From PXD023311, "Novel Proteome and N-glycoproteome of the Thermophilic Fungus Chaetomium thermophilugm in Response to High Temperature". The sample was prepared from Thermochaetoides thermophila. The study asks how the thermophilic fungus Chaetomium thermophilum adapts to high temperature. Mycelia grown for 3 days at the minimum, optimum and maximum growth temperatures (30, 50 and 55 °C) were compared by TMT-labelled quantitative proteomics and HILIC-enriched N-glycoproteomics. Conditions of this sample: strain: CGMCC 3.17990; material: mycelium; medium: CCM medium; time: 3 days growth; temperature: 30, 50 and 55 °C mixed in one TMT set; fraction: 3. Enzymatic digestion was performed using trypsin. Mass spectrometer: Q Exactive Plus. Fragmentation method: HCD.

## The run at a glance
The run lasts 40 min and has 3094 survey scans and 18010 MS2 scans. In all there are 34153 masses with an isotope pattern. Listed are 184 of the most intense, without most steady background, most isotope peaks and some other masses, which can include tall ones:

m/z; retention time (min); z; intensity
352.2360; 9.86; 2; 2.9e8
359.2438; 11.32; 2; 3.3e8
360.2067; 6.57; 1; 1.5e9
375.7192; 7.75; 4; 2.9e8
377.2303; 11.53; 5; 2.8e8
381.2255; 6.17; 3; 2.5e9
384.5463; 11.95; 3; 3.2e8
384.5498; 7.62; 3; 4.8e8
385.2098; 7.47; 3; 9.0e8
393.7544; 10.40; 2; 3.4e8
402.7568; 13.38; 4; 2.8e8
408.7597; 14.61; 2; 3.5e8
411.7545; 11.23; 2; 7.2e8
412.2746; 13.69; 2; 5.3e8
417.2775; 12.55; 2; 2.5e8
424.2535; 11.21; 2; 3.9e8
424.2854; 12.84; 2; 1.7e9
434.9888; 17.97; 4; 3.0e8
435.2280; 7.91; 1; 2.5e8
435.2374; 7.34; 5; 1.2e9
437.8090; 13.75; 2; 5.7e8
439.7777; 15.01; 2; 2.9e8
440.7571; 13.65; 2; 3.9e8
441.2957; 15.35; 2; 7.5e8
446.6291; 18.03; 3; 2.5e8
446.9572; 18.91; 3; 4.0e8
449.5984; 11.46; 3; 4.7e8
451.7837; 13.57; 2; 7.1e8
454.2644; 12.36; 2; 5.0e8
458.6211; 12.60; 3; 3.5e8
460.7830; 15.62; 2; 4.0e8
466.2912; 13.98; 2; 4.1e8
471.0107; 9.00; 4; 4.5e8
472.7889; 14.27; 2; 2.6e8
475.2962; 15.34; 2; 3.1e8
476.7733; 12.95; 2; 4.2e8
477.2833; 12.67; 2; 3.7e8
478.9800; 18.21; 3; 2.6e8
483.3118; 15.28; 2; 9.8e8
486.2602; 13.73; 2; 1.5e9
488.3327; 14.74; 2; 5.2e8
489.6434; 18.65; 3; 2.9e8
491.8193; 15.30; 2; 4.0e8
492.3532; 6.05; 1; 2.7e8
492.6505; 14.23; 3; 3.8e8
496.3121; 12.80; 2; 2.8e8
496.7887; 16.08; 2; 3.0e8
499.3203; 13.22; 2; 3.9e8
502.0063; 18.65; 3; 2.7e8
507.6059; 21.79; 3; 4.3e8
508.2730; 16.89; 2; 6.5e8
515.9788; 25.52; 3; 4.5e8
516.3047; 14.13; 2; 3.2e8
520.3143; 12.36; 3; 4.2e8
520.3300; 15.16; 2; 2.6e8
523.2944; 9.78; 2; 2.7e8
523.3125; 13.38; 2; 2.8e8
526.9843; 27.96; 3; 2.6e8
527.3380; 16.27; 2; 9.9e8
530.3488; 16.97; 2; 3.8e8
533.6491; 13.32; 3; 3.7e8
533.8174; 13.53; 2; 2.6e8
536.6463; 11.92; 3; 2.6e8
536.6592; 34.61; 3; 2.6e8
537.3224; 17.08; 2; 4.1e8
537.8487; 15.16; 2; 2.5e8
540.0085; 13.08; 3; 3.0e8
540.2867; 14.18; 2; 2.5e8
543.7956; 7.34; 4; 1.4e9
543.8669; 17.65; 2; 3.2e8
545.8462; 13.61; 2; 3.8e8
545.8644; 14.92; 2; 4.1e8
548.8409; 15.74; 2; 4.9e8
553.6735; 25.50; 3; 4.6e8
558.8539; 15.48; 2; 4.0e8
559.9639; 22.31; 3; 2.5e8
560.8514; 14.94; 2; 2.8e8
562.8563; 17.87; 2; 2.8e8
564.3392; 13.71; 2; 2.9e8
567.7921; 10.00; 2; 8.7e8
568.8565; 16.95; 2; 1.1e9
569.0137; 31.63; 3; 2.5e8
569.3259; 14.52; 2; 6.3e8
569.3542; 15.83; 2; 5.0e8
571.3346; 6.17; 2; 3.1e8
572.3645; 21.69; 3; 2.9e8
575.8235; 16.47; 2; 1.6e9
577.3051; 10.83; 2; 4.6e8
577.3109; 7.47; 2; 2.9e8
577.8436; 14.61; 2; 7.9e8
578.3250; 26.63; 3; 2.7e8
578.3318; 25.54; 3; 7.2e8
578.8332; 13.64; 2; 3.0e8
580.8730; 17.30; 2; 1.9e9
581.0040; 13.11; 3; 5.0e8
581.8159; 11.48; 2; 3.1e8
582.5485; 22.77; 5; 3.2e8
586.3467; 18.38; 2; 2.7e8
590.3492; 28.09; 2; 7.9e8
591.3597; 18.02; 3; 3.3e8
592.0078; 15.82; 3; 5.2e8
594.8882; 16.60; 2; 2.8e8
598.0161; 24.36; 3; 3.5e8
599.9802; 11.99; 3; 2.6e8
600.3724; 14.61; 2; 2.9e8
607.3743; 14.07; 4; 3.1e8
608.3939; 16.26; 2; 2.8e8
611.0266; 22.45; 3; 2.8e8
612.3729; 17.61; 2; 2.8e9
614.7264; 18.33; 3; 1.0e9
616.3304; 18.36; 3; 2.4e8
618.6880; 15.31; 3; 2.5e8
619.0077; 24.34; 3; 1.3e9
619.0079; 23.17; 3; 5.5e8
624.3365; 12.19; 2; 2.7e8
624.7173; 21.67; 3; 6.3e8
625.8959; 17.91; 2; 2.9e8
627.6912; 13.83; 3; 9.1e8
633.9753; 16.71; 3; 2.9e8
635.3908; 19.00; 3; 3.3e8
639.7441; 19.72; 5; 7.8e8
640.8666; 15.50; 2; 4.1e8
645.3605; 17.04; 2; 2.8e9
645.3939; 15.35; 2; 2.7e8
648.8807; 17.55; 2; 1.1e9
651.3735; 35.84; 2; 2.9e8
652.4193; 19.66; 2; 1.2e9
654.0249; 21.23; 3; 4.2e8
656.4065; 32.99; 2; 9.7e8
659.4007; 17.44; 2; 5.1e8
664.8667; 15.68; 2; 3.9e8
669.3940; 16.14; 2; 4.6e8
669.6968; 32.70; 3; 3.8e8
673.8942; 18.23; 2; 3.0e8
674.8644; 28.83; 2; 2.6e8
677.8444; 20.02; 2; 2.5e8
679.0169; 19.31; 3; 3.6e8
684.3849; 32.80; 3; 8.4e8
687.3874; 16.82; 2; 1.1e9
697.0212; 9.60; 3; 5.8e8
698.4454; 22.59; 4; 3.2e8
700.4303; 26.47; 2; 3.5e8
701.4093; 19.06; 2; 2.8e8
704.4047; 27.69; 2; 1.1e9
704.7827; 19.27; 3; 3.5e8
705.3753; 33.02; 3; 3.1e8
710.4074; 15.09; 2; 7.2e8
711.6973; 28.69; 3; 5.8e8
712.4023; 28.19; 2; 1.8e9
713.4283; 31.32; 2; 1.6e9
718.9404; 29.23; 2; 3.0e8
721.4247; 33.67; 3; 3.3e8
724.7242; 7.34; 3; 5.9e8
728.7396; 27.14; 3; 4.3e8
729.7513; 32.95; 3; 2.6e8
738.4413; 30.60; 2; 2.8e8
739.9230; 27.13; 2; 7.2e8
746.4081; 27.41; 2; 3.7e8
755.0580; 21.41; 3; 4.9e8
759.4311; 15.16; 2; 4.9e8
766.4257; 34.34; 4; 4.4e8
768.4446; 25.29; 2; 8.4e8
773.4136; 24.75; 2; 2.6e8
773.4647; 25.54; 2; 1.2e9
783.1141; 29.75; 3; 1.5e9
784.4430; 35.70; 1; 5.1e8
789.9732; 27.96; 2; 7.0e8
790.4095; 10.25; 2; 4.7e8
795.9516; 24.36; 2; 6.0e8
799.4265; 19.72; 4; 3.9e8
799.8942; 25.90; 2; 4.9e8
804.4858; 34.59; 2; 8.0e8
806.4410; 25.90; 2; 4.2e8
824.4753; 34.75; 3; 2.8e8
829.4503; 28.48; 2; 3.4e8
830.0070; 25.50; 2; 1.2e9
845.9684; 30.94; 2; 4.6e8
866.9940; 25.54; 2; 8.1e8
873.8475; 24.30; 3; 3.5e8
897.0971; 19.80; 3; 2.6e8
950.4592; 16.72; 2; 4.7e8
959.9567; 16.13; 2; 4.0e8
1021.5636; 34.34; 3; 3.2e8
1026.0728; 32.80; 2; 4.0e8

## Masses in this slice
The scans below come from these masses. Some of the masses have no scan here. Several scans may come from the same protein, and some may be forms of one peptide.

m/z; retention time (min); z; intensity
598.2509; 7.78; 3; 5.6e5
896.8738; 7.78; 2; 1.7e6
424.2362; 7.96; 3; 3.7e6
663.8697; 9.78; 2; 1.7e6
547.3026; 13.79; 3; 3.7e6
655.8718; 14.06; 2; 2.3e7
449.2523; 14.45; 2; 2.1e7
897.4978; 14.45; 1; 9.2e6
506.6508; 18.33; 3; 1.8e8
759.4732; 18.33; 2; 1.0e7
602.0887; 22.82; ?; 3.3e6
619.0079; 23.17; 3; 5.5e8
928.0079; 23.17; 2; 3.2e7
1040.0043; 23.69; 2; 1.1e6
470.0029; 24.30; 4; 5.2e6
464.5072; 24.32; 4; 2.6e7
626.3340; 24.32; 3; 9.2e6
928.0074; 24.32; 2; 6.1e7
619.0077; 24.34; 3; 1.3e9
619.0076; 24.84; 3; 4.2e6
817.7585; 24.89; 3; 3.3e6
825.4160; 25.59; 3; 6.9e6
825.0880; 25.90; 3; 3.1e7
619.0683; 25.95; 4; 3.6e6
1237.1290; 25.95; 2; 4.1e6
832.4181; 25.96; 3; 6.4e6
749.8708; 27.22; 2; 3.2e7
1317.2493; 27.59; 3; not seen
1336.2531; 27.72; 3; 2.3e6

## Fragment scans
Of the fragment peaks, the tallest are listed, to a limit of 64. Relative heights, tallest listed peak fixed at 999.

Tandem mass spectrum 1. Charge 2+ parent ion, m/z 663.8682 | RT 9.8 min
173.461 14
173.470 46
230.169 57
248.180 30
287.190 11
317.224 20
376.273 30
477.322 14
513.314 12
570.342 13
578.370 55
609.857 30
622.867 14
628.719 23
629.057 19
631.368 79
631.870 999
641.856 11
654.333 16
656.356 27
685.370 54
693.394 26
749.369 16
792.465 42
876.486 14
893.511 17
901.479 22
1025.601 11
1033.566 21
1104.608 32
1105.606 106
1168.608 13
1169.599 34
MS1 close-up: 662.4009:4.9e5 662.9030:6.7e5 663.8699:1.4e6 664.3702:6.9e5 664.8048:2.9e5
Fragment matches: 376.273 y1 | 477.322 y2 | 578.370 y3 | 693.394 y4 | 792.465 y5 | 893.511 y6 | 287.190 b1 | 749.369 b5 | 876.486 y6-NH3 | 570.342 b4-CH4SO | 685.370 b5-CH4SO | 631.870 precursor-CH4SO²⁺ | 230.169 intact tag
Shortlist:
1. [+229.1629]-GM[+15.9949]TVDTTK[+229.1629], 0.90
Protein: Glucanase (CTHT_0031000, G0S477, Chaetomium thermophilum)

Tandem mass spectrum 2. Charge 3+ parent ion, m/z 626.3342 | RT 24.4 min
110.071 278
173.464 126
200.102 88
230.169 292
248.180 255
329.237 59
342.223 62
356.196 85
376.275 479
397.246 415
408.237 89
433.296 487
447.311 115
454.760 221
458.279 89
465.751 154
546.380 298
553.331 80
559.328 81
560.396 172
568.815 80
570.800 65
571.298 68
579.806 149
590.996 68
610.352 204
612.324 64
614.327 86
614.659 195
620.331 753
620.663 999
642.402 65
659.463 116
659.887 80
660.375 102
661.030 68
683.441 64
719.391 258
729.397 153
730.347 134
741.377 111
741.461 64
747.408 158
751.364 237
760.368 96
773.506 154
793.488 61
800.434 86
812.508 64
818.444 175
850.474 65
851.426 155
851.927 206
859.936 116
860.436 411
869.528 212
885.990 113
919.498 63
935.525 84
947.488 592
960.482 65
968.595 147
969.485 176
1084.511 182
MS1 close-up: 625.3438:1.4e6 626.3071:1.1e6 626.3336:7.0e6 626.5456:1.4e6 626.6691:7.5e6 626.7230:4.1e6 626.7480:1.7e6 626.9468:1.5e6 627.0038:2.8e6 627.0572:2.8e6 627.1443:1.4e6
Fragment matches: 376.275 y1 | 793.488 y4 | 397.246 y4²⁺ | 454.760 y5²⁺ | 579.806 y7²⁺ | 329.237 b1 | 719.391 b5 | 969.485 b7 | 1084.511 b8 | 751.364 b11²⁺ | 570.800 y7-H2O²⁺ | 571.298 y7-NH3²⁺ | 620.331 precursor-H2O³⁺ | 620.663 precursor-NH3³⁺ | 230.169 intact tag
Shortlist:
1. [+229.1629]-VAFGDIDDFNRK[+229.1629] plus a sodium ion in place of a proton (+21.982 Da), site not determined, 0.40
Protein: Glucanase (CTHT_0031000, G0S477, Chaetomium thermophilum), if the peptide is right

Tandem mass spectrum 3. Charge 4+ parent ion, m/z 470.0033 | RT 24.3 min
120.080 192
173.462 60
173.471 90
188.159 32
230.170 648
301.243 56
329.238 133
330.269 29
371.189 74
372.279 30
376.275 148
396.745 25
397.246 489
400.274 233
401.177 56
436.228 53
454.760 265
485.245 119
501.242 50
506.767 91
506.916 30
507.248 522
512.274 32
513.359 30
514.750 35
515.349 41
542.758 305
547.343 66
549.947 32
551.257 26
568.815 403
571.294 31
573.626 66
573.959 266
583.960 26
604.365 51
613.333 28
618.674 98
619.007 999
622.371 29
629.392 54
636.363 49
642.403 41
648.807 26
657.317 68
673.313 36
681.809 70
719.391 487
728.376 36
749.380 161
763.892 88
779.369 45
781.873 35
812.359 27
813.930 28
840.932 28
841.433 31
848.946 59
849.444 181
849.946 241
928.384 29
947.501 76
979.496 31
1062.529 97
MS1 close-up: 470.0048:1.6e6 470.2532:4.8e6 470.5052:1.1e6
Fragment matches: 376.275 y1 | 397.246 y4²⁺ | 454.760 y5²⁺ | 329.238 b1 | 400.274 b2 | 547.343 b3 | 604.365 b4 | 719.391 b5 | 515.349 y2-NH3 | 629.392 y3-NH3 | 514.750 y6-NH3²⁺ | 571.294 y7-NH3²⁺ | 657.317 y9-NH3²⁺ | 301.243 a1 | 372.279 a2 | 120.080 F immonium | 230.170 intact tag
Shortlist:
1. [+229.1629]-VAFGDIDDFNRK[+229.1629] plus a sodium ion in place of a proton (+21.982 Da), site not determined, 0.90
Protein: Glucanase (CTHT_0031000, G0S477, Chaetomium thermophilum)

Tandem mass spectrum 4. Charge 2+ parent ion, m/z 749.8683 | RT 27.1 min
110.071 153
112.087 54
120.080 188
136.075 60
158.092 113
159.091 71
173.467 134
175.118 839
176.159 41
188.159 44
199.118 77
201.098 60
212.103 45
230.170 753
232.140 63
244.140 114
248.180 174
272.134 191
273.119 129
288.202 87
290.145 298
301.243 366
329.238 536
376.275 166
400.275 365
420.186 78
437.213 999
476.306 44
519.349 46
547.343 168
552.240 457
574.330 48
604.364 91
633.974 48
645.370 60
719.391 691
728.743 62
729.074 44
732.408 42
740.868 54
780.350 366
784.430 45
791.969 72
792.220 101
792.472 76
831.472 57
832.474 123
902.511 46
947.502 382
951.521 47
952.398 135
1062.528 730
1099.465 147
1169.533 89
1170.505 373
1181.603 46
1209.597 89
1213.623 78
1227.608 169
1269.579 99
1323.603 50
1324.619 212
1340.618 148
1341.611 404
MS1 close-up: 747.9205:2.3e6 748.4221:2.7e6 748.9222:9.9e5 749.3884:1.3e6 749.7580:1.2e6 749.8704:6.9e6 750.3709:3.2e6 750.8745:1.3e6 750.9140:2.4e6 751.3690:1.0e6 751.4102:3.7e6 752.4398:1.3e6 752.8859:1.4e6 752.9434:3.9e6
Compared with scan 3, this peptide measures about 378.26 Da lighter. The peaks in common include that scan's b1, b2, b3, b4 and b5.
Fragment matches: 175.118 y1 | 290.145 y2 | 437.213 y3 | 552.240 y4 | 780.350 y6 | 952.398 y8 | 1099.465 y9 | 1170.505 y10 | 329.238 b1 | 400.275 b2 | 547.343 b3 | 604.364 b4 | 719.391 b5 | 832.474 b6 | 947.502 b7 | 1062.528 b8 | 1209.597 b9 | 1324.619 b10 | 158.092 y1-NH3 | 272.134 y2-H2O | 273.119 y2-NH3 | 420.186 y3-NH3 | 301.243 a1 | 519.349 a3 | 1181.603 a9 | 740.868 precursor-H2O²⁺ | 112.087 R-NH3 immonium | 120.080 F immonium | 230.170 intact tag
Shortlist:
1. [+229.1629]-VAFGDIDDFN[+0.9840]R, 0.99
Protein: Glucanase (CTHT_0031000, G0S477, Chaetomium thermophilum)

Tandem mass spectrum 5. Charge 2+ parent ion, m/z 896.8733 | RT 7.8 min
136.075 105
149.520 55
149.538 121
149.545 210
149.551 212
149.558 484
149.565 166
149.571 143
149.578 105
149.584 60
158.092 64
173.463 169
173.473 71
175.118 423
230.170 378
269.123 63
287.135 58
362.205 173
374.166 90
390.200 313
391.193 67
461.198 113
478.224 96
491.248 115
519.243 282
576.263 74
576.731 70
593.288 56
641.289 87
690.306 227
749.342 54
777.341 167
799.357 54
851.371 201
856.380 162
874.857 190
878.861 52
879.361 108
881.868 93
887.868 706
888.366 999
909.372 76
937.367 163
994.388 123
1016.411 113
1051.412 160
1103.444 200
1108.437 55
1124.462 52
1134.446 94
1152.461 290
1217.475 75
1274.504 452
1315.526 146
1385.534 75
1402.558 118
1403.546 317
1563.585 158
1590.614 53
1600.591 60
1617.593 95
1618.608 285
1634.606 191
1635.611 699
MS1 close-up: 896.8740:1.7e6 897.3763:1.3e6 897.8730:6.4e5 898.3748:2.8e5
Fragment matches: 175.118 y1 | 391.193 y3 | 478.224 y4 | 641.289 y5 | 799.357 y7 | 856.380 y8 | 1016.411 y9 | 1103.444 y10 | 1217.475 y11 | 1274.504 y12 | 1403.546 y13 | 390.200 b1 | 519.243 b2 | 576.263 b3 | 690.306 b4 | 777.341 b5 | 937.367 b6 | 994.388 b7 | 1051.412 b8 | 1152.461 b9 | 1315.526 b10 | 1402.558 b11 | 158.092 y1-NH3 | 287.135 y2-NH3 | 374.166 y3-NH3 | 461.198 y4-NH3 | 1134.446 b9-H2O | 1385.534 b11-NH3 | 362.205 a1 | 491.248 a2 | 749.342 a5 | 909.372 a6 | 1124.462 a9 | 887.868 precursor-H2O²⁺ | 888.366 precursor-NH3²⁺ | 136.075 Y immonium | 230.170 intact tag
Shortlist:
1. [+229.1629]-C[+57.0215]EGNSC[+57.0215]GGTYSSER, 0.99
Protein: Glucanase (CTHT_0031000, G0S477, Chaetomium thermophilum)

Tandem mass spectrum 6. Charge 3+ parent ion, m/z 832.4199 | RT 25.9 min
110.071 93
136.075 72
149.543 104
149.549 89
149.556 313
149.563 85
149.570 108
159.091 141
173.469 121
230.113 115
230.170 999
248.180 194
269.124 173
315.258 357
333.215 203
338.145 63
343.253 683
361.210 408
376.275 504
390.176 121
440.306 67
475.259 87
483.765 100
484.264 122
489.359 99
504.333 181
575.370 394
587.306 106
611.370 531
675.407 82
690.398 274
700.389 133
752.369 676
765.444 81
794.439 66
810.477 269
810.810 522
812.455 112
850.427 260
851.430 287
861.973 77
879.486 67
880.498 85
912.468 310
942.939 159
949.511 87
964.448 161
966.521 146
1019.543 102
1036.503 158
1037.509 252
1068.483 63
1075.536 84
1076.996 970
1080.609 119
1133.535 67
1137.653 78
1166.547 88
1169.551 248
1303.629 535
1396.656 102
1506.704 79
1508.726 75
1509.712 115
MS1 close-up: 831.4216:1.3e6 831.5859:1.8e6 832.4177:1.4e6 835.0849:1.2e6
Fragment matches: 376.275 y1 | 504.333 y2 | 575.370 y3 | 690.398 y4 | 850.427 y5 | 1036.503 y6 | 942.939 y14²⁺ | 1076.996 y17²⁺ | 343.253 b1 | 440.306 b2 | 611.370 b4 | 765.444 b6 | 879.486 b7 | 966.521 b8 | 1068.483 y17-NH3²⁺ | 315.258 a1 | 269.124 PGN internal | 159.091 W immonium | 230.170 intact tag
Shortlist:
1. [+229.1629]-IPGNPGNSITQEWC[+57.0215]DAQK[+229.1629] and a sodium ion in place of a proton (+21.982 Da), position not fixed by the fragments, 0.90
Protein: Glucanase (CTHT_0031000, G0S477, Chaetomium thermophilum)

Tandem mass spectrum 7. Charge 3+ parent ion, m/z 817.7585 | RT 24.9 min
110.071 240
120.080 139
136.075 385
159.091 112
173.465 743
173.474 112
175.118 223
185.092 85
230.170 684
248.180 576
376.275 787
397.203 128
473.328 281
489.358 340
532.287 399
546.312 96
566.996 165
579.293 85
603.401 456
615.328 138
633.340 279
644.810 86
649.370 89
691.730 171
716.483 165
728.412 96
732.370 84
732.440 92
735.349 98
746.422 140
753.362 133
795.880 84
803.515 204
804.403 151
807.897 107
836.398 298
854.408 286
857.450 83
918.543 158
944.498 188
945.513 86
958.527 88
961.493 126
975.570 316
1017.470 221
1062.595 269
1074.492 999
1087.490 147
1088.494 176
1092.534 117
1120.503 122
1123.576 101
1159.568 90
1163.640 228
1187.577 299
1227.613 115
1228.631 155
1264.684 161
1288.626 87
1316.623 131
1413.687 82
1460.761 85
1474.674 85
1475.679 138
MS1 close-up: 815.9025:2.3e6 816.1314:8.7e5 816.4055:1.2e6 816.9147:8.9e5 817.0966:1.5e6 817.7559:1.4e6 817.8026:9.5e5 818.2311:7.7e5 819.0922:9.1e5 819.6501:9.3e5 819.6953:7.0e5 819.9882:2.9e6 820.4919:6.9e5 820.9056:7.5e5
Fragment matches: 376.275 y1 | 489.358 y2 | 603.401 y3 | 716.483 y4 | 803.515 y5 | 918.543 y6 | 975.570 y7 | 1062.595 y8 | 1163.640 y9 | 1264.684 y10 | 579.293 b3 | 753.362 b5 | 854.408 b6 | 1017.470 b7 | 1074.492 b8 | 1187.577 b9 | 1288.626 b10 | 735.349 b5-H2O | 836.398 b6-H2O | 136.075 Y immonium | 230.170 intact tag
Shortlist:
1. [+229.1629]-ADYSSTYGITTSGDSLNLK[+229.1629], 0.99
Protein: Glucanase (CTHT_0031000, G0S477, Chaetomium thermophilum)

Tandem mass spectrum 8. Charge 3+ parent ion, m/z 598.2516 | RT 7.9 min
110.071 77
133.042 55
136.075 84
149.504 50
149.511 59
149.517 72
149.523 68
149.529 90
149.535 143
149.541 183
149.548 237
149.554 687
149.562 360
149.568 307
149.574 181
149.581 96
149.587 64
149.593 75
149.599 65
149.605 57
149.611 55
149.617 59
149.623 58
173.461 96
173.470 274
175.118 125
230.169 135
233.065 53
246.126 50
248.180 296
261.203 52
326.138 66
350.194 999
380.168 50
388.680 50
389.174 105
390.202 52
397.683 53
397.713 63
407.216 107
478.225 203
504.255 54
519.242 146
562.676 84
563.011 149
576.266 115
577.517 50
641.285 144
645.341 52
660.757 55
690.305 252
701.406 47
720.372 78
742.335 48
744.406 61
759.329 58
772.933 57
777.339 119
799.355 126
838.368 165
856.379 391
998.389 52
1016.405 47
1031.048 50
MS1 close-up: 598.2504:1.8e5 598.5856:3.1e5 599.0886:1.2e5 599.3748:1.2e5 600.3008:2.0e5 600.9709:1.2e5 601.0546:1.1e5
Same neutral mass as scan 5, in a different charge state and at about the same time. The peaks in common include scan 5's b4, b5, y1, y4, y5, y7, y8 and y9.
Fragment matches: 175.118 y1 | 478.225 y4 | 641.285 y5 | 742.335 y6 | 799.355 y7 | 856.379 y8 | 1016.405 y9 | 390.202 b1 | 519.242 b2 | 576.266 b3 | 690.305 b4 | 777.339 b5 | 838.368 y8-H2O | 998.389 y9-H2O | 759.329 b5-H2O | 133.042 C(cam) immonium | 136.075 Y immonium | 230.169 intact tag
Shortlist:
1. [+229.1629]-C[+57.0215]EGNSC[+57.0215]GGTYSSER, 0.99
Protein: Glucanase (CTHT_0031000, G0S477, Chaetomium thermophilum)

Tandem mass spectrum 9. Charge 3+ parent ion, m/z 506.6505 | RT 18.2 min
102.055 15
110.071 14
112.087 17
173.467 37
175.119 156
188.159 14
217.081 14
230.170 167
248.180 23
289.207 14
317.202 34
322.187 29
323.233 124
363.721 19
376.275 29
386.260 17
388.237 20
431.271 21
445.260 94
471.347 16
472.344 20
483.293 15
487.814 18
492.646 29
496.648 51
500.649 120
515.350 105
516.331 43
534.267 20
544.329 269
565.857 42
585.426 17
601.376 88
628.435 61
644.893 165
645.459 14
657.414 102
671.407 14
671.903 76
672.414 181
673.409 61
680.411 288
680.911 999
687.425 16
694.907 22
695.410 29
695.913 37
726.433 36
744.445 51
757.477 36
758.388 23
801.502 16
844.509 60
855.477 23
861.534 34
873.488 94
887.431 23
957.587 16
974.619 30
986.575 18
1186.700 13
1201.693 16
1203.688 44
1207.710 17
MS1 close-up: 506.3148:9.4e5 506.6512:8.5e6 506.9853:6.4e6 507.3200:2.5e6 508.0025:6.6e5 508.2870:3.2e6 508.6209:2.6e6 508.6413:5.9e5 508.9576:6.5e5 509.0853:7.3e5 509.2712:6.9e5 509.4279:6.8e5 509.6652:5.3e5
Fragment matches: 175.119 y1 | 645.459 y3 | 323.233 y3²⁺ | 861.534 y5 | 431.271 y5²⁺ | 974.619 y6 | 487.814 y6²⁺ | 565.857 y8²⁺ | 601.376 y9²⁺ | 317.202 b1 | 388.237 b2 | 445.260 b3 | 544.329 b4 | 657.414 b5 | 744.445 b6 | 873.488 b7 | 986.575 b8 | 672.414 b9²⁺ | 515.350 y2-NH3 | 628.435 y3-NH3 | 757.477 y4-NH3 | 844.509 y5-NH3 | 957.587 y6-NH3 | 726.433 b6-H2O | 855.477 b7-H2O | 289.207 a1 | 516.331 a4 | 500.649 precursor-H2O³⁺ | 217.081 SE internal | 471.347 IK[+229.1629] internal | 687.425 SEIK[+229.1629] internal | 102.055 E immonium | 112.087 R-NH3 immonium | 230.170 intact tag
Shortlist:
1. [+229.1629]-SAGVLSEIK[+229.1629]R, 0.99
Protein: Glucanase (CTHT_0031000, G0S477, Chaetomium thermophilum)

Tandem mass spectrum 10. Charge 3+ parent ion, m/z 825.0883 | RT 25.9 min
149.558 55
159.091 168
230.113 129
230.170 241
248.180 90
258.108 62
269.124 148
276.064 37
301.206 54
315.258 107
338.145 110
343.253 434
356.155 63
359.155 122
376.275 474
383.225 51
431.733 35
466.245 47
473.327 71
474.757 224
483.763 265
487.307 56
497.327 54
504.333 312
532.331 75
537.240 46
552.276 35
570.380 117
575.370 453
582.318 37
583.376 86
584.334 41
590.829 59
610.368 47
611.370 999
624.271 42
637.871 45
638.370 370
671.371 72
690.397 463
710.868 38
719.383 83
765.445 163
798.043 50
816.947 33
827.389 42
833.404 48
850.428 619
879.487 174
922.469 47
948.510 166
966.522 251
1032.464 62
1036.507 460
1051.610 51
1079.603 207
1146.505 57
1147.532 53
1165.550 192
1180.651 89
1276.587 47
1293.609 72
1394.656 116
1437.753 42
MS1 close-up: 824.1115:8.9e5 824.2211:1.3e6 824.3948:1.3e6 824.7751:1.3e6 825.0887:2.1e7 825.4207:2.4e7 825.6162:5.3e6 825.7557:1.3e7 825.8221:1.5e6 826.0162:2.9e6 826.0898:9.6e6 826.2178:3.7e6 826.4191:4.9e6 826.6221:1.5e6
Against scan 6, this peptide measures about 21.99 Da lighter. Recurring here: that scan's b7, b8, y1, y2, y3, y4, y5 and y6.
Fragment matches: 376.275 y1 | 504.333 y2 | 575.370 y3 | 690.397 y4 | 850.428 y5 | 1036.507 y6 | 1165.550 y7 | 1293.609 y8 | 1394.656 y9 | 343.253 b1 | 497.327 b3 | 611.370 b4 | 765.445 b6 | 879.487 b7 | 966.522 b8 | 1079.603 b9 | 1180.651 b10 | 1437.753 b12 | 487.307 y2-NH3 | 833.404 y5-NH3 | 1147.532 y7-H2O | 1276.587 y8-NH3 | 948.510 b8-H2O | 315.258 a1 | 583.376 a4 | 1051.610 a9 | 230.113 TQ internal | 258.108 QE internal | 269.124 PGN internal | 276.064 C[+57.0215]D internal | 356.155 PGNS internal | 359.155 TQE internal | 537.240 PGNPGN internal | 159.091 W immonium | 230.170 intact tag
Shortlist:
1. [+229.1629]-IPGNPGNSITQEWC[+57.0215]DAQK[+229.1629], 0.99
Protein: Glucanase (CTHT_0031000, G0S477, Chaetomium thermophilum)

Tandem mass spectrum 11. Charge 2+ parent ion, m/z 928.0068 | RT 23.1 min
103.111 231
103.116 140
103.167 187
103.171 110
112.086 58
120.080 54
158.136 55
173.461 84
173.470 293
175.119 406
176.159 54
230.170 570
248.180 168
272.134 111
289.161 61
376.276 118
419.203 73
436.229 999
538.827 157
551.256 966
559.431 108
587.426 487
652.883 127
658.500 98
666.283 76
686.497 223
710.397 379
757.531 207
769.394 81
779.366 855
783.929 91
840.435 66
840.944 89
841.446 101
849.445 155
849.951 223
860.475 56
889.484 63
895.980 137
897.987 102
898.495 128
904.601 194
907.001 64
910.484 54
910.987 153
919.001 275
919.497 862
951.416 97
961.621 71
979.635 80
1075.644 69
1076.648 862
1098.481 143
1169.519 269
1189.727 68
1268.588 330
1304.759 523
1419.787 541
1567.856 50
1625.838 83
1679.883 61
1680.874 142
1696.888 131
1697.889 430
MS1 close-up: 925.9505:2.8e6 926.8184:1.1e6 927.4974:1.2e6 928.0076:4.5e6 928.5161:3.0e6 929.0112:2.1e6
Fragment matches: 175.119 y1 | 289.161 y2 | 436.229 y3 | 551.256 y4 | 666.283 y5 | 779.366 y6 | 951.416 y8 | 1098.481 y9 | 1169.519 y10 | 1268.588 y11 | 587.426 b1 | 686.497 b2 | 757.531 b3 | 904.601 b4 | 961.621 b5 | 1076.648 b6 | 538.827 b6²⁺ | 1189.727 b7 | 1304.759 b8 | 652.883 b8²⁺ | 1419.787 b9 | 710.397 b9²⁺ | 783.929 b10²⁺ | 840.944 b11²⁺ | 272.134 y2-NH3 | 419.203 y3-NH3 | 559.431 a1 | 658.500 a2 | 919.001 precursor-H2O²⁺ | 919.497 precursor-NH3²⁺ | 112.086 R-NH3 immonium | 120.080 F immonium | 230.170 intact tag | 841.446 b11²⁺ isotope
Shortlist:
1. [+229.1629]-K[+229.1629]VAFGDIDDFNR, 0.99
Protein: Glucanase (CTHT_0031000, G0S477, Chaetomium thermophilum)

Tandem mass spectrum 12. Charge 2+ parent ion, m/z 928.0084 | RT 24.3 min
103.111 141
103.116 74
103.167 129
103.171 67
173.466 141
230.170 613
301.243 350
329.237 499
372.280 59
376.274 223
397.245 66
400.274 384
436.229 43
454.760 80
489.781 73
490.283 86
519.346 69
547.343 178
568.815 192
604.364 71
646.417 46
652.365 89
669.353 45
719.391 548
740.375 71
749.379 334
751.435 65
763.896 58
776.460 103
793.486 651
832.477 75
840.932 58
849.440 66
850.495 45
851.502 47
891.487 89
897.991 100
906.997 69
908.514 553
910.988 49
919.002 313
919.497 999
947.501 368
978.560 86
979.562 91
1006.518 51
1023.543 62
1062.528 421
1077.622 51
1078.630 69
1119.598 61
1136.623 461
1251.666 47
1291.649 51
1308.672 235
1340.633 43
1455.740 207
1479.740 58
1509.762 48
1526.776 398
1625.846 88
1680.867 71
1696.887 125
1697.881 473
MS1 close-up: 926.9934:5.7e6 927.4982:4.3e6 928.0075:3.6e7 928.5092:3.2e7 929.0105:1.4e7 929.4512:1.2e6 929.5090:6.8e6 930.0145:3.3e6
Against scan 3, this peptide measures about 21.98 Da lighter. Recurring here: that scan's b1, b2, b3, b4, b5 and y1.
Fragment matches: 376.274 y1 | 646.417 y3 | 793.486 y4 | 908.514 y5 | 1023.543 y6 | 1136.623 y7 | 568.815 y7²⁺ | 1308.672 y9 | 1455.740 y10 | 1526.776 y11 | 763.896 y11²⁺ | 329.237 b1 | 400.274 b2 | 547.343 b3 | 604.364 b4 | 719.391 b5 | 832.477 b6 | 947.501 b7 | 1062.528 b8 | 1479.740 b11 | 740.375 b11²⁺ | 776.460 y4-NH3 | 891.487 y5-NH3 | 1006.518 y6-NH3 | 1119.598 y7-NH3 | 1291.649 y9-NH3 | 1509.762 y11-NH3 | 301.243 a1 | 372.280 a2 | 519.346 a3 | 919.002 precursor-H2O²⁺ | 919.497 precursor-NH3²⁺ | 230.170 intact tag
Shortlist:
1. [+229.1629]-VAFGDIDDFNRK[+229.1629], 0.99
Protein: Glucanase (CTHT_0031000, G0S477, Chaetomium thermophilum)

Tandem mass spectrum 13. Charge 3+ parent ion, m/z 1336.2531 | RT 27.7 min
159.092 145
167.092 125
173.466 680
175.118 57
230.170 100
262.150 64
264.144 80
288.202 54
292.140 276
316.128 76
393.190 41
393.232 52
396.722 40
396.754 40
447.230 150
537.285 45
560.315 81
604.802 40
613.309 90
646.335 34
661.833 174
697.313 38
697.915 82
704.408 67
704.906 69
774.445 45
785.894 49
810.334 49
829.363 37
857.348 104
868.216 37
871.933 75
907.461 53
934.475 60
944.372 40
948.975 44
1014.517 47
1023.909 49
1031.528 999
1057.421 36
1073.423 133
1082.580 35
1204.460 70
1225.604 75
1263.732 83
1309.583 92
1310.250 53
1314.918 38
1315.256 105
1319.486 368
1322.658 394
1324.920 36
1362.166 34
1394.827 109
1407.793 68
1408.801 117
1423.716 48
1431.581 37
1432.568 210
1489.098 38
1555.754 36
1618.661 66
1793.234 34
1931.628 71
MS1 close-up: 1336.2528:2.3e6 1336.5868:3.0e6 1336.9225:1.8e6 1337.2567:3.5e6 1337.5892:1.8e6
Fragment matches: 175.118 y1 | 262.150 y2 | 447.230 y4 | 560.315 y5 | 774.445 y7 | 934.475 y8 | 1031.528 y9 | 1225.604 y10 | 613.309 y10²⁺ | 1322.658 y11 | 661.833 y11²⁺ | 1423.716 y12 | 785.894 y13²⁺ | 871.933 y15²⁺ | 907.461 y16²⁺ | 393.232 b1 | 537.285 b3 | 697.313 b4 | 857.348 b5 | 944.372 b6 | 1073.423 b7 | 1204.460 b8 | 1319.486 b9 | 1432.568 b10 | 1618.661 b11 | 1314.918 precursor-CH4SO³⁺ | 264.144 PH[+57.0215]-CO internal | 292.140 PH[+57.0215] internal | 316.128 WE internal | 393.190 TPH[+57.0215] internal | 159.092 W immonium | 230.170 intact tag | 1315.256 precursor-CH4SO³⁺ isotope
Shortlist:
1. [+229.1629]-YGSC[+57.0215]C[+57.0215]SEMDIWEANNM[+15.9949]ATAFTPH[+57.0215]PC[+57.0215]TIIGQSR, 0.90
Protein: Glucanase (CTHT_0031000, G0S477, Chaetomium thermophilum)

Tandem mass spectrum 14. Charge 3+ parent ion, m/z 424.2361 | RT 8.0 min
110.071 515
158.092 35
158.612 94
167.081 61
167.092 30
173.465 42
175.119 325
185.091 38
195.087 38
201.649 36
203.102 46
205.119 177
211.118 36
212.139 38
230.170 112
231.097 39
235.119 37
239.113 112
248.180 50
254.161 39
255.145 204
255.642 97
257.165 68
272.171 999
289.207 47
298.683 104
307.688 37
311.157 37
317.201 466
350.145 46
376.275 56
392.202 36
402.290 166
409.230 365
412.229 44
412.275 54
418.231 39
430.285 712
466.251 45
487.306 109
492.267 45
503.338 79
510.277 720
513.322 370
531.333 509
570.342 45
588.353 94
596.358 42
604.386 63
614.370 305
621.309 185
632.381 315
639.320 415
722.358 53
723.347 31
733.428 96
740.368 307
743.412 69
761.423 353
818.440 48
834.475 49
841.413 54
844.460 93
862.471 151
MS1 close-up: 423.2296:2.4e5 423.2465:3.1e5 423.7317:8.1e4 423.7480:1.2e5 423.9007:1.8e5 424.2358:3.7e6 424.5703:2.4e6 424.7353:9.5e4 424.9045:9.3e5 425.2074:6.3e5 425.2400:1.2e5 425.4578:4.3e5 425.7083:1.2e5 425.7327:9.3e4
Fragment matches: 175.119 y1 | 272.171 y2 | 409.230 y3 | 205.119 y3²⁺ | 510.277 y4 | 255.642 y4²⁺ | 639.320 y5 | 740.368 y6 | 841.413 y7 | 317.201 b1 | 430.285 b2 | 531.333 b3 | 632.381 b4 | 761.423 b5 | 862.471 b6 | 158.092 y1-NH3 | 254.161 y2-H2O | 255.145 y2-NH3 | 392.202 y3-NH3 | 492.267 y4-H2O | 621.309 y5-H2O | 311.157 y5-H2O²⁺ | 722.358 y6-H2O | 723.347 y6-NH3 | 412.275 b2-H2O | 513.322 b3-H2O | 614.370 b4-H2O | 743.412 b5-H2O | 844.460 b6-H2O | 289.207 a1 | 402.290 a2 | 503.338 a3 | 604.386 a4 | 733.428 a5 | 834.475 a6 | 418.231 precursor-H2O³⁺ | 185.091 TT-H2O internal | 203.102 TT internal | 211.118 TH-CO internal | 231.097 TE internal | 235.119 HP internal | 239.113 TH internal | 110.071 H immonium | 230.170 intact tag
Shortlist:
1. [+229.1629]-SLTTETHPR, 0.99
Protein: Glucanase (CTHT_0031000, G0S477, Chaetomium thermophilum)

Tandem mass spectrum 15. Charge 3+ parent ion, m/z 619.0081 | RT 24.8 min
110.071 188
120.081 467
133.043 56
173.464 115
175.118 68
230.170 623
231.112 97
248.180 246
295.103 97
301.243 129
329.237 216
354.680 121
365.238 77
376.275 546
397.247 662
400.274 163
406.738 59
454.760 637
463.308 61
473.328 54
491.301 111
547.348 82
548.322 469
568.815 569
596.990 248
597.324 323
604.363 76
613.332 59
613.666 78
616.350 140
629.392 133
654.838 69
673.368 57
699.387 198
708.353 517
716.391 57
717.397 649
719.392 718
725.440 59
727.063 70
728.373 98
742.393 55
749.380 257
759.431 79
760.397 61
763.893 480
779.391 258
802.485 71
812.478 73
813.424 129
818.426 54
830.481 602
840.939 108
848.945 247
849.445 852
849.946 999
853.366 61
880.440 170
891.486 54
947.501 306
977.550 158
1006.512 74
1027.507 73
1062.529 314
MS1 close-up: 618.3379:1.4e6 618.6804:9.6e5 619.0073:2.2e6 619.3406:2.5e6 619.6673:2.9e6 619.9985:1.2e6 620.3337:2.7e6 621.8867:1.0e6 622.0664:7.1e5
The same neutral mass as scan 12, in a different charge state and at about the same time. Shared peaks include that scan's b3, b4, b5, b7, b8, y1, y7²⁺ and y11²⁺.
Fragment matches: 376.275 y1 | 397.247 y4²⁺ | 454.760 y5²⁺ | 568.815 y7²⁺ | 654.838 y9²⁺ | 728.373 y10²⁺ | 763.893 y11²⁺ | 329.237 b1 | 400.274 b2 | 547.348 b3 | 604.363 b4 | 719.392 b5 | 947.501 b7 | 1062.529 b8 | 629.392 y3-NH3 | 891.486 y5-NH3 | 1006.512 y6-NH3 | 301.243 a1 | 613.332 precursor-NH3³⁺ | 120.081 F immonium | 230.170 intact tag | 613.666 precursor-NH3³⁺ isotope
Shortlist:
1. [+229.1629]-VAFGDIDDFNRK[+229.1629], 0.99
Protein: Glucanase (CTHT_0031000, G0S477, Chaetomium thermophilum)

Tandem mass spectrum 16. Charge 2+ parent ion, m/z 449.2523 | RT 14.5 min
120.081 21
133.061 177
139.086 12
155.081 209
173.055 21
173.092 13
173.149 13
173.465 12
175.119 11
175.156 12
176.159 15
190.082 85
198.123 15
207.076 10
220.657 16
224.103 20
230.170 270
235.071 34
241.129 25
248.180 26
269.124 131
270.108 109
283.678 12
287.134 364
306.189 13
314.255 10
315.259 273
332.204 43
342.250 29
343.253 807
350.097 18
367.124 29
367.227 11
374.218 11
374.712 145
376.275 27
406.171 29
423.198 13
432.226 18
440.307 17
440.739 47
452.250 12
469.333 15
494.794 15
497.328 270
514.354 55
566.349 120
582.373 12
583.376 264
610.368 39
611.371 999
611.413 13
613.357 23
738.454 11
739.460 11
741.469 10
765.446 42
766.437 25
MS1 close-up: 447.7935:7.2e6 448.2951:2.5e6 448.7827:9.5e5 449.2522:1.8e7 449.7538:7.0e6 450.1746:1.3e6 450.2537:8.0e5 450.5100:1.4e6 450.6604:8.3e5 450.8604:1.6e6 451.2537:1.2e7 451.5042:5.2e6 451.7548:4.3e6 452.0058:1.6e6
Compared with scan 10, the neutral mass is about 1575.75 Da lighter. Shared peaks include that scan's b1, b3, b4 and b6.
Fragment matches: 133.061 y1 | 190.082 y2 | 287.134 y3 | 343.253 b1 | 440.307 b2 | 497.328 b3 | 611.371 b4 | 765.446 b6 | 173.055 y2-NH3 | 269.124 y3-H2O | 270.108 y3-NH3 | 315.259 a1 | 469.333 a3 | 583.376 a4 | 440.739 precursor-NH3²⁺ | 155.081 PG internal | 423.198 PGNPG internal | 230.170 intact tag
Shortlist:
1. [+229.1629]-IPGNPGN, 0.99
Protein: Glucanase (CTHT_0031000, G0S477, Chaetomium thermophilum)

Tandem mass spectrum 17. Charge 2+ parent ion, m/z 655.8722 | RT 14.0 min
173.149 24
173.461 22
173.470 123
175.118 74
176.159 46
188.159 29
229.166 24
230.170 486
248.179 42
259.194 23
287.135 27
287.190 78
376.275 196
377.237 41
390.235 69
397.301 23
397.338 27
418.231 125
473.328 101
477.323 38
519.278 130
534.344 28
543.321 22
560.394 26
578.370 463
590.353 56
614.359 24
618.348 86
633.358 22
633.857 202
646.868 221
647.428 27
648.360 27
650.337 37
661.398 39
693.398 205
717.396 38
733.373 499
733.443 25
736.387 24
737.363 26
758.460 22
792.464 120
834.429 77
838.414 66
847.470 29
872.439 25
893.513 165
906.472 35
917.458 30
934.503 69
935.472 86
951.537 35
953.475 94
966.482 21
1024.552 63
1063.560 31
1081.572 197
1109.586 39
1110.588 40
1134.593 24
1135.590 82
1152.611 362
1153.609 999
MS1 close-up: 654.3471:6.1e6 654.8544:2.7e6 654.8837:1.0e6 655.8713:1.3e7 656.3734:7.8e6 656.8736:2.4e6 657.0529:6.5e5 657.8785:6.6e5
Against scan 1, this peptide measures about 15.99 Da lighter. The peaks in common include scan 1's b1, y1, y2, y3, y4, y5 and y6. Moved by the same mass: that scan's b5 to 733.373.
Fragment matches: 376.275 y1 | 477.323 y2 | 578.370 y3 | 693.398 y4 | 792.464 y5 | 893.513 y6 | 1024.552 y7 | 287.190 b1 | 418.231 b2 | 519.278 b3 | 618.348 b4 | 733.373 b5 | 834.429 b6 | 935.472 b7 | 917.458 b7-H2O | 259.194 a1 | 390.235 a2 | 590.353 a4 | 646.868 precursor-H2O²⁺ | 230.170 intact tag
Shortlist:
1. [+229.1629]-GMTVDTTK[+229.1629], 0.99
Protein: Glucanase (CTHT_0031000, G0S477, Chaetomium thermophilum)

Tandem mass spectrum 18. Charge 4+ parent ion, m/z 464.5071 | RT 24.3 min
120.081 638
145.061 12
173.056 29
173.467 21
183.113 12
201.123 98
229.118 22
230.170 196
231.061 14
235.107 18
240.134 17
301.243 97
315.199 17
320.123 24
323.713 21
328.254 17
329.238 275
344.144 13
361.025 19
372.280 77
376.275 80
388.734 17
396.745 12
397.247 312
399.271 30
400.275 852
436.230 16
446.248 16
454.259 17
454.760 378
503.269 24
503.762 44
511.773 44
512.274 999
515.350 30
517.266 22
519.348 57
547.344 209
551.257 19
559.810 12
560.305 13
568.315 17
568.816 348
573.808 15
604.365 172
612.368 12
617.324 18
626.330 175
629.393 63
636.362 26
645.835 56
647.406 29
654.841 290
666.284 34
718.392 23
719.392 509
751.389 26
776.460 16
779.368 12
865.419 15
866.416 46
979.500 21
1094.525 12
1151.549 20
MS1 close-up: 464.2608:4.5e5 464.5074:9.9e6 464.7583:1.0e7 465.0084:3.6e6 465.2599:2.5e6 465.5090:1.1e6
The same neutral mass as scan 12, in a different charge state and at about the same time. Recurring here: that scan's b1, b2, b3, b4, b5, y1 and y7²⁺.
Fragment matches: 376.275 y1 | 323.713 y3²⁺ | 397.247 y4²⁺ | 454.760 y5²⁺ | 512.274 y6²⁺ | 568.816 y7²⁺ | 626.330 y8²⁺ | 654.841 y9²⁺ | 329.238 b1 | 400.275 b2 | 547.344 b3 | 604.365 b4 | 719.392 b5 | 515.350 y2-NH3 | 629.393 y3-NH3 | 315.199 y3-NH3²⁺ | 776.460 y4-NH3 | 388.734 y4-NH3²⁺ | 446.248 y5-NH3²⁺ | 503.269 y6-H2O²⁺ | 503.762 y6-NH3²⁺ | 559.810 y7-H2O²⁺ | 560.305 y7-NH3²⁺ | 617.324 y8-H2O²⁺ | 645.835 y9-H2O²⁺ | 301.243 a1 | 372.280 a2 | 519.348 a3 | 145.061 GD-CO internal | 173.056 GD internal | 201.123 DI-CO internal | 229.118 DI internal | 231.061 DD internal | 320.123 FGD internal | 344.144 DID internal | 120.081 F immonium | 230.170 intact tag
Shortlist:
1. [+229.1629]-VAFGDIDDFNRK[+229.1629], 0.99
Protein: Glucanase (CTHT_0031000, G0S477, Chaetomium thermophilum)

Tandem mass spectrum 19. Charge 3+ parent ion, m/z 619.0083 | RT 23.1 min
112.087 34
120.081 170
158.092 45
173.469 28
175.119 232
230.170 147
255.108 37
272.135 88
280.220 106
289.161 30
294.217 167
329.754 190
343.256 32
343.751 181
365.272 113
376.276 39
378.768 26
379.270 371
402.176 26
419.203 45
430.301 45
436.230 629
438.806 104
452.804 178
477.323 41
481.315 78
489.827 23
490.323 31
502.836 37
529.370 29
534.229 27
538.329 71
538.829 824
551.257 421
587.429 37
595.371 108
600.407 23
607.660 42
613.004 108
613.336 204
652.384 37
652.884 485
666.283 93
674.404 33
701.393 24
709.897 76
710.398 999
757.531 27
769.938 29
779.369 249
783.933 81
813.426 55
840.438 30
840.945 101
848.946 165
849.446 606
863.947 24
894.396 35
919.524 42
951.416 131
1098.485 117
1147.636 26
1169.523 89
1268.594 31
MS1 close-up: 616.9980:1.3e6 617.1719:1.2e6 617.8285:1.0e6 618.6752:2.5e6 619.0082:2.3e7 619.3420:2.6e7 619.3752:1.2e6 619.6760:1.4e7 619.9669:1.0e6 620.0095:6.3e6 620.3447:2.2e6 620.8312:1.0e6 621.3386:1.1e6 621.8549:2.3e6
The same neutral mass as scan 11, in a different charge state and at about the same time. Recurring here: that scan's y3, y4, y5, y6, y8, y9, y10 and y11.
Fragment matches: 175.119 y1 | 289.161 y2 | 436.230 y3 | 551.257 y4 | 666.283 y5 | 779.369 y6 | 894.396 y7 | 951.416 y8 | 1098.485 y9 | 1169.523 y10 | 1268.594 y11 | 587.429 b1 | 294.217 b1²⁺ | 343.751 b2²⁺ | 757.531 b3 | 379.270 b3²⁺ | 452.804 b4²⁺ | 481.315 b5²⁺ | 538.829 b6²⁺ | 595.371 b7²⁺ | 652.884 b8²⁺ | 710.398 b9²⁺ | 783.933 b10²⁺ | 840.945 b11²⁺ | 158.092 y1-NH3 | 272.135 y2-NH3 | 419.203 y3-NH3 | 534.229 y4-NH3 | 701.393 b9-H2O²⁺ | 613.004 precursor-H2O³⁺ | 613.336 precursor-NH3³⁺ | 112.087 R-NH3 immonium | 120.081 F immonium | 230.170 intact tag
Shortlist:
1. [+229.1629]-K[+229.1629]VAFGDIDDFNR, 0.99
Protein: Glucanase (CTHT_0031000, G0S477, Chaetomium thermophilum)

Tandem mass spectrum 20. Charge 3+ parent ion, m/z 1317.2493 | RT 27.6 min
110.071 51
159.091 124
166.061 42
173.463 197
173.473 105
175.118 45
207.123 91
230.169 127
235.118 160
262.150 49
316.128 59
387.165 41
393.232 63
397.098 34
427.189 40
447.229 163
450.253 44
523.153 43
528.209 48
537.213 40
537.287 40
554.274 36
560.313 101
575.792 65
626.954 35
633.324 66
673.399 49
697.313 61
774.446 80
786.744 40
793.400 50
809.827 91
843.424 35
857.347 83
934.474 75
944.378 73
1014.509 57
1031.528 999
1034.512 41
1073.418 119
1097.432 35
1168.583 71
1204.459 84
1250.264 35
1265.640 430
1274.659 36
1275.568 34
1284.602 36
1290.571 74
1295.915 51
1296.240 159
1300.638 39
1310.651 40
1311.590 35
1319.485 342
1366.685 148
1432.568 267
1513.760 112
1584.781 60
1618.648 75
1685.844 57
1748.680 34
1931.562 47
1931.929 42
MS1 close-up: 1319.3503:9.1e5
Against scan 13, this peptide measures about 57.01 Da lighter. Shared peaks include that scan's b11, y1, y2, y4, y5, y7, y8 and y9. Moved by the same mass, divided by the ion's charge: that scan's y10 to 1168.583, y11 to 1265.640, y11²⁺ to 633.324, y12 to 1366.685, y15²⁺ to 843.424.
Fragment matches: 175.118 y1 | 262.150 y2 | 447.229 y4 | 560.313 y5 | 673.399 y6 | 774.446 y7 | 934.474 y8 | 1031.528 y9 | 1168.583 y10 | 1265.640 y11 | 633.324 y11²⁺ | 1366.685 y12 | 1513.760 y13 | 1584.781 y14 | 1685.844 y15 | 843.424 y15²⁺ | 393.232 b1 | 450.253 b2 | 537.287 b3 | 697.313 b4 | 857.347 b5 | 944.378 b6 | 1073.418 b7 | 1204.459 b8 | 1319.485 b9 | 1432.568 b10 | 1618.648 b11 | 1014.509 y9-NH3 | 575.792 y10-H2O²⁺ | 1295.915 precursor-CH4SO³⁺ | 207.123 PH-CO internal | 235.118 PH internal | 316.128 WE internal | 387.165 WEA internal | 110.071 H immonium | 159.091 W immonium | 230.169 intact tag | 1296.240 precursor-CH4SO³⁺ isotope
Shortlist:
1. [+229.1629]-YGSC[+57.0215]C[+57.0215]SEMDIWEANNM[+15.9949]ATAFTPHPC[+57.0215]TIIGQSR, 0.99
Protein: Glucanase (CTHT_0031000, G0S477, Chaetomium thermophilum)

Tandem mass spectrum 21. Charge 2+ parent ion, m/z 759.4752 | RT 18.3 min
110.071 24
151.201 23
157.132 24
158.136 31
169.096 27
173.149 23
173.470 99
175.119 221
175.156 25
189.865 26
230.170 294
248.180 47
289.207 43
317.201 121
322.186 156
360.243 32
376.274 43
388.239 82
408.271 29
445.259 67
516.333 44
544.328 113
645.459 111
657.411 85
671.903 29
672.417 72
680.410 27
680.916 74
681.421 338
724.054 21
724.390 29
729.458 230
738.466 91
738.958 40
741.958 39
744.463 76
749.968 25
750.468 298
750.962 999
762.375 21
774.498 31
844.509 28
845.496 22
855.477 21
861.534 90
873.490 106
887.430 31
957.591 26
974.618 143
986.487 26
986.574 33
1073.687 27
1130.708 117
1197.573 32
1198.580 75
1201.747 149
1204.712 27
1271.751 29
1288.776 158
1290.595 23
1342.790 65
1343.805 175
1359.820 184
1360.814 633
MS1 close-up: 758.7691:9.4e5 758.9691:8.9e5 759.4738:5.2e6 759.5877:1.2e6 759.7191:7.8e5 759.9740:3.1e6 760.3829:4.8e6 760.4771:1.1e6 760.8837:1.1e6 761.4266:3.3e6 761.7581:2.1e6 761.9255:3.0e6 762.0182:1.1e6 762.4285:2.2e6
The same neutral mass as scan 9, at another charge and at about the same time. The peaks in common include scan 9's b5, b7, b8, b9²⁺, y1, y3, y5 and y6.
Fragment matches: 175.119 y1 | 645.459 y3 | 774.498 y4 | 861.534 y5 | 974.618 y6 | 1073.687 y7 | 1130.708 y8 | 1201.747 y9 | 317.201 b1 | 388.239 b2 | 445.259 b3 | 544.328 b4 | 657.411 b5 | 873.490 b7 | 986.574 b8 | 672.417 b9²⁺ | 844.509 y5-NH3 | 957.591 y6-NH3 | 855.477 b7-H2O | 289.207 a1 | 360.243 a2 | 516.333 a4 | 845.496 a7 | 750.468 precursor-H2O²⁺ | 750.962 precursor-NH3²⁺ | 230.170 intact tag
Shortlist:
1. [+229.1629]-SAGVLSEIK[+229.1629]R, 0.99
Protein: Glucanase (CTHT_0031000, G0S477, Chaetomium thermophilum)

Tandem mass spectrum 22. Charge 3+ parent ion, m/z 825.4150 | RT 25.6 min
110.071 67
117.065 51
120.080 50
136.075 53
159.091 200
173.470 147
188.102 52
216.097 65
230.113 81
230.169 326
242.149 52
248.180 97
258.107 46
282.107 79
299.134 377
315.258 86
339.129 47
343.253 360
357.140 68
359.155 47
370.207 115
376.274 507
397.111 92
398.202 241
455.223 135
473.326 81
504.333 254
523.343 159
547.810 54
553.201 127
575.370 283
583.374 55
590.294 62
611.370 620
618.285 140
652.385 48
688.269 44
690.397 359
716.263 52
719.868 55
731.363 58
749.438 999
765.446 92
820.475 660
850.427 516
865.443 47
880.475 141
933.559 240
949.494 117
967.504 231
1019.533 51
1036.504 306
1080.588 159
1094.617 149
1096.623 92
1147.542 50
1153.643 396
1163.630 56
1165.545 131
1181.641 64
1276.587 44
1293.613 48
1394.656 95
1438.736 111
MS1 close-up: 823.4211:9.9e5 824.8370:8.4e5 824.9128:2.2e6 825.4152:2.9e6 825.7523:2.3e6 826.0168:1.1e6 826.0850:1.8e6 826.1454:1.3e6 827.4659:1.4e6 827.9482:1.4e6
Compared with scan 10, this peptide measures about 0.98 Da heavier. The peaks in common include that scan's y2, y3, y4, y5, y6, y7, y8 and y9. Moved by the same mass: scan 10's b7 to 880.475, b8 to 967.504, b9 to 1080.588, b10 to 1181.641, b12 to 1438.736.
Fragment matches: 376.274 y1 | 504.333 y2 | 575.370 y3 | 690.397 y4 | 850.427 y5 | 1036.504 y6 | 1165.545 y7 | 1293.613 y8 | 1394.656 y9 | 343.253 b1 | 611.370 b4 | 765.446 b6 | 880.475 b7 | 967.504 b8 | 1080.588 b9 | 1181.641 b10 | 1438.736 b12 | 1147.542 y7-H2O | 1276.587 y8-NH3 | 949.494 b8-H2O | 1163.630 b10-H2O | 315.258 a1 | 583.374 a4 | 1153.643 a10 | 230.113 TQ internal | 258.107 QE internal | 357.140 PGN[+0.9840]S internal | 359.155 TQE internal | 159.091 W immonium | 230.169 intact tag
Shortlist:
1. [+229.1629]-IPGNPGN[+0.9840]SITQEWC[+57.0215]DAQK[+229.1629], 0.99
Protein: Glucanase (CTHT_0031000, G0S477, Chaetomium thermophilum)

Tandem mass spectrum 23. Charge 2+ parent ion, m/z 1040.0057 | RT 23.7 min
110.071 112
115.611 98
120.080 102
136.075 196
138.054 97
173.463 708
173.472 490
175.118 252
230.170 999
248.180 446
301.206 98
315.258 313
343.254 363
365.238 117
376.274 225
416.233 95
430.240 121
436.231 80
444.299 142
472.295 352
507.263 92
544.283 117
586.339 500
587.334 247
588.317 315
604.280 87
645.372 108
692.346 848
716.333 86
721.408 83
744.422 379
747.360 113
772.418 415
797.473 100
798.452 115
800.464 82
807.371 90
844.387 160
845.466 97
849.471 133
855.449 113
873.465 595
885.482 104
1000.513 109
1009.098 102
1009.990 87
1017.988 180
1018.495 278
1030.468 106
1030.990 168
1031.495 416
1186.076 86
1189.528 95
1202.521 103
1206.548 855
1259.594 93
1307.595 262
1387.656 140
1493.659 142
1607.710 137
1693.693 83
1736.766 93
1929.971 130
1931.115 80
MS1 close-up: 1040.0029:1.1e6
Fragment matches: 175.118 y1 | 436.231 y4 | 507.263 y5 | 692.346 y7 | 807.371 y8 | 1206.548 y12 | 1307.595 y13 | 1493.659 y14 | 1607.710 y15 | 1736.766 y16 | 343.254 b1 | 472.295 b2 | 586.339 b3 | 772.418 b4 | 873.465 b5 | 1387.656 b10 | 604.280 y6-NH3 | 1189.528 y12-NH3 | 855.449 b5-H2O | 315.258 a1 | 444.299 a2 | 744.422 a4 | 845.466 a5 | 1030.990 precursor-H2O²⁺ | 1031.495 precursor-NH3²⁺ | 120.080 F immonium | 230.170 intact tag
Shortlist:
1. [+229.1629]-IENWTPSTNDANAGFGR, 0.99
Protein: Glucanase (CTHT_0031000, G0S477, Chaetomium thermophilum)

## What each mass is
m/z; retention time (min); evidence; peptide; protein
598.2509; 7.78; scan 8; [+229.1629]-C[+57.0215]EGNSC[+57.0215]GGTYSSER; Glucanase (G0S477)
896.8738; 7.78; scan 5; [+229.1629]-C[+57.0215]EGNSC[+57.0215]GGTYSSER; Glucanase (G0S477)
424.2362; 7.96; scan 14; [+229.1629]-SLTTETHPR; Glucanase (G0S477)
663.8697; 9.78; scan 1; [+229.1629]-GM[+15.9949]TVDTTK[+229.1629]; Glucanase (G0S477)
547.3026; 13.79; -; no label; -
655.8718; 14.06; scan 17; [+229.1629]-GMTVDTTK[+229.1629]; Glucanase (G0S477)
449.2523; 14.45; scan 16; [+229.1629]-IPGNPGN; Glucanase (G0S477)
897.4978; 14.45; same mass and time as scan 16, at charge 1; [+229.1629]-IPGNPGN; Glucanase (G0S477)
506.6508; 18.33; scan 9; [+229.1629]-SAGVLSEIK[+229.1629]R; Glucanase (G0S477)
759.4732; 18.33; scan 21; [+229.1629]-SAGVLSEIK[+229.1629]R; Glucanase (G0S477)
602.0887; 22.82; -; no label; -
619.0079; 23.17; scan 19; [+229.1629]-K[+229.1629]VAFGDIDDFNR; Glucanase (G0S477)
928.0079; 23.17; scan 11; [+229.1629]-K[+229.1629]VAFGDIDDFNR; Glucanase (G0S477)
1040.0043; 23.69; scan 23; [+229.1629]-IENWTPSTNDANAGFGR; Glucanase (G0S477)
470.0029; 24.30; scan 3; [+229.1629]-VAFGDIDDFNRK[+229.1629], carrying a sodium ion in place of a proton (+21.982 Da) at an undetermined site; Glucanase (G0S477)
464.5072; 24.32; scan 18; [+229.1629]-VAFGDIDDFNRK[+229.1629]; Glucanase (G0S477)
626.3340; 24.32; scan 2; [+229.1629]-VAFGDIDDFNRK[+229.1629] + a sodium ion in place of a proton (+21.982 Da) (site open) (only a guess); Glucanase (G0S477), if the peptide is right
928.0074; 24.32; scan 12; [+229.1629]-VAFGDIDDFNRK[+229.1629]; Glucanase (G0S477)
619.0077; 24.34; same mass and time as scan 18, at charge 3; [+229.1629]-VAFGDIDDFNRK[+229.1629]; Glucanase (G0S477)
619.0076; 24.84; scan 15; [+229.1629]-VAFGDIDDFNRK[+229.1629]; Glucanase (G0S477)
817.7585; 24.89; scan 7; [+229.1629]-ADYSSTYGITTSGDSLNLK[+229.1629]; Glucanase (G0S477)
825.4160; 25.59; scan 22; [+229.1629]-IPGNPGN[+0.9840]SITQEWC[+57.0215]DAQK[+229.1629]; Glucanase (G0S477)
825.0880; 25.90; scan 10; [+229.1629]-IPGNPGNSITQEWC[+57.0215]DAQK[+229.1629]; Glucanase (G0S477)
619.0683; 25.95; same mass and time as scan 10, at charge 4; [+229.1629]-IPGNPGNSITQEWC[+57.0215]DAQK[+229.1629]; Glucanase (G0S477)
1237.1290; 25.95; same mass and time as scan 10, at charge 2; [+229.1629]-IPGNPGNSITQEWC[+57.0215]DAQK[+229.1629]; Glucanase (G0S477)
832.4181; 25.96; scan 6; [+229.1629]-IPGNPGNSITQEWC[+57.0215]DAQK[+229.1629] plus a sodium ion in place of a proton (+21.982 Da), site not determined; Glucanase (G0S477)
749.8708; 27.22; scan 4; [+229.1629]-VAFGDIDDFN[+0.9840]R; Glucanase (G0S477)
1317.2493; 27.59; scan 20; [+229.1629]-YGSC[+57.0215]C[+57.0215]SEMDIWEANNM[+15.9949]ATAFTPHPC[+57.0215]TIIGQSR; Glucanase (G0S477)
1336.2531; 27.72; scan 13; [+229.1629]-YGSC[+57.0215]C[+57.0215]SEMDIWEANNM[+15.9949]ATAFTPH[+57.0215]PC[+57.0215]TIIGQSR; Glucanase (G0S477)

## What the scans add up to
- Scans 1, 3, 4, 5, 6, 7, 8, 9, 10, 11, 12, 13, 14, 15, 16, 17, 18, 19, 20, 21, 22 and 23: 12 peptides of Glucanase (CTHT_0031000, G0S477, Chaetomium thermophilum). These scans cover residues 23-31, 94-112, 208-270, 296-303, 315-324 and 340-369 of its 530 residues. Scan 2 may belong here too.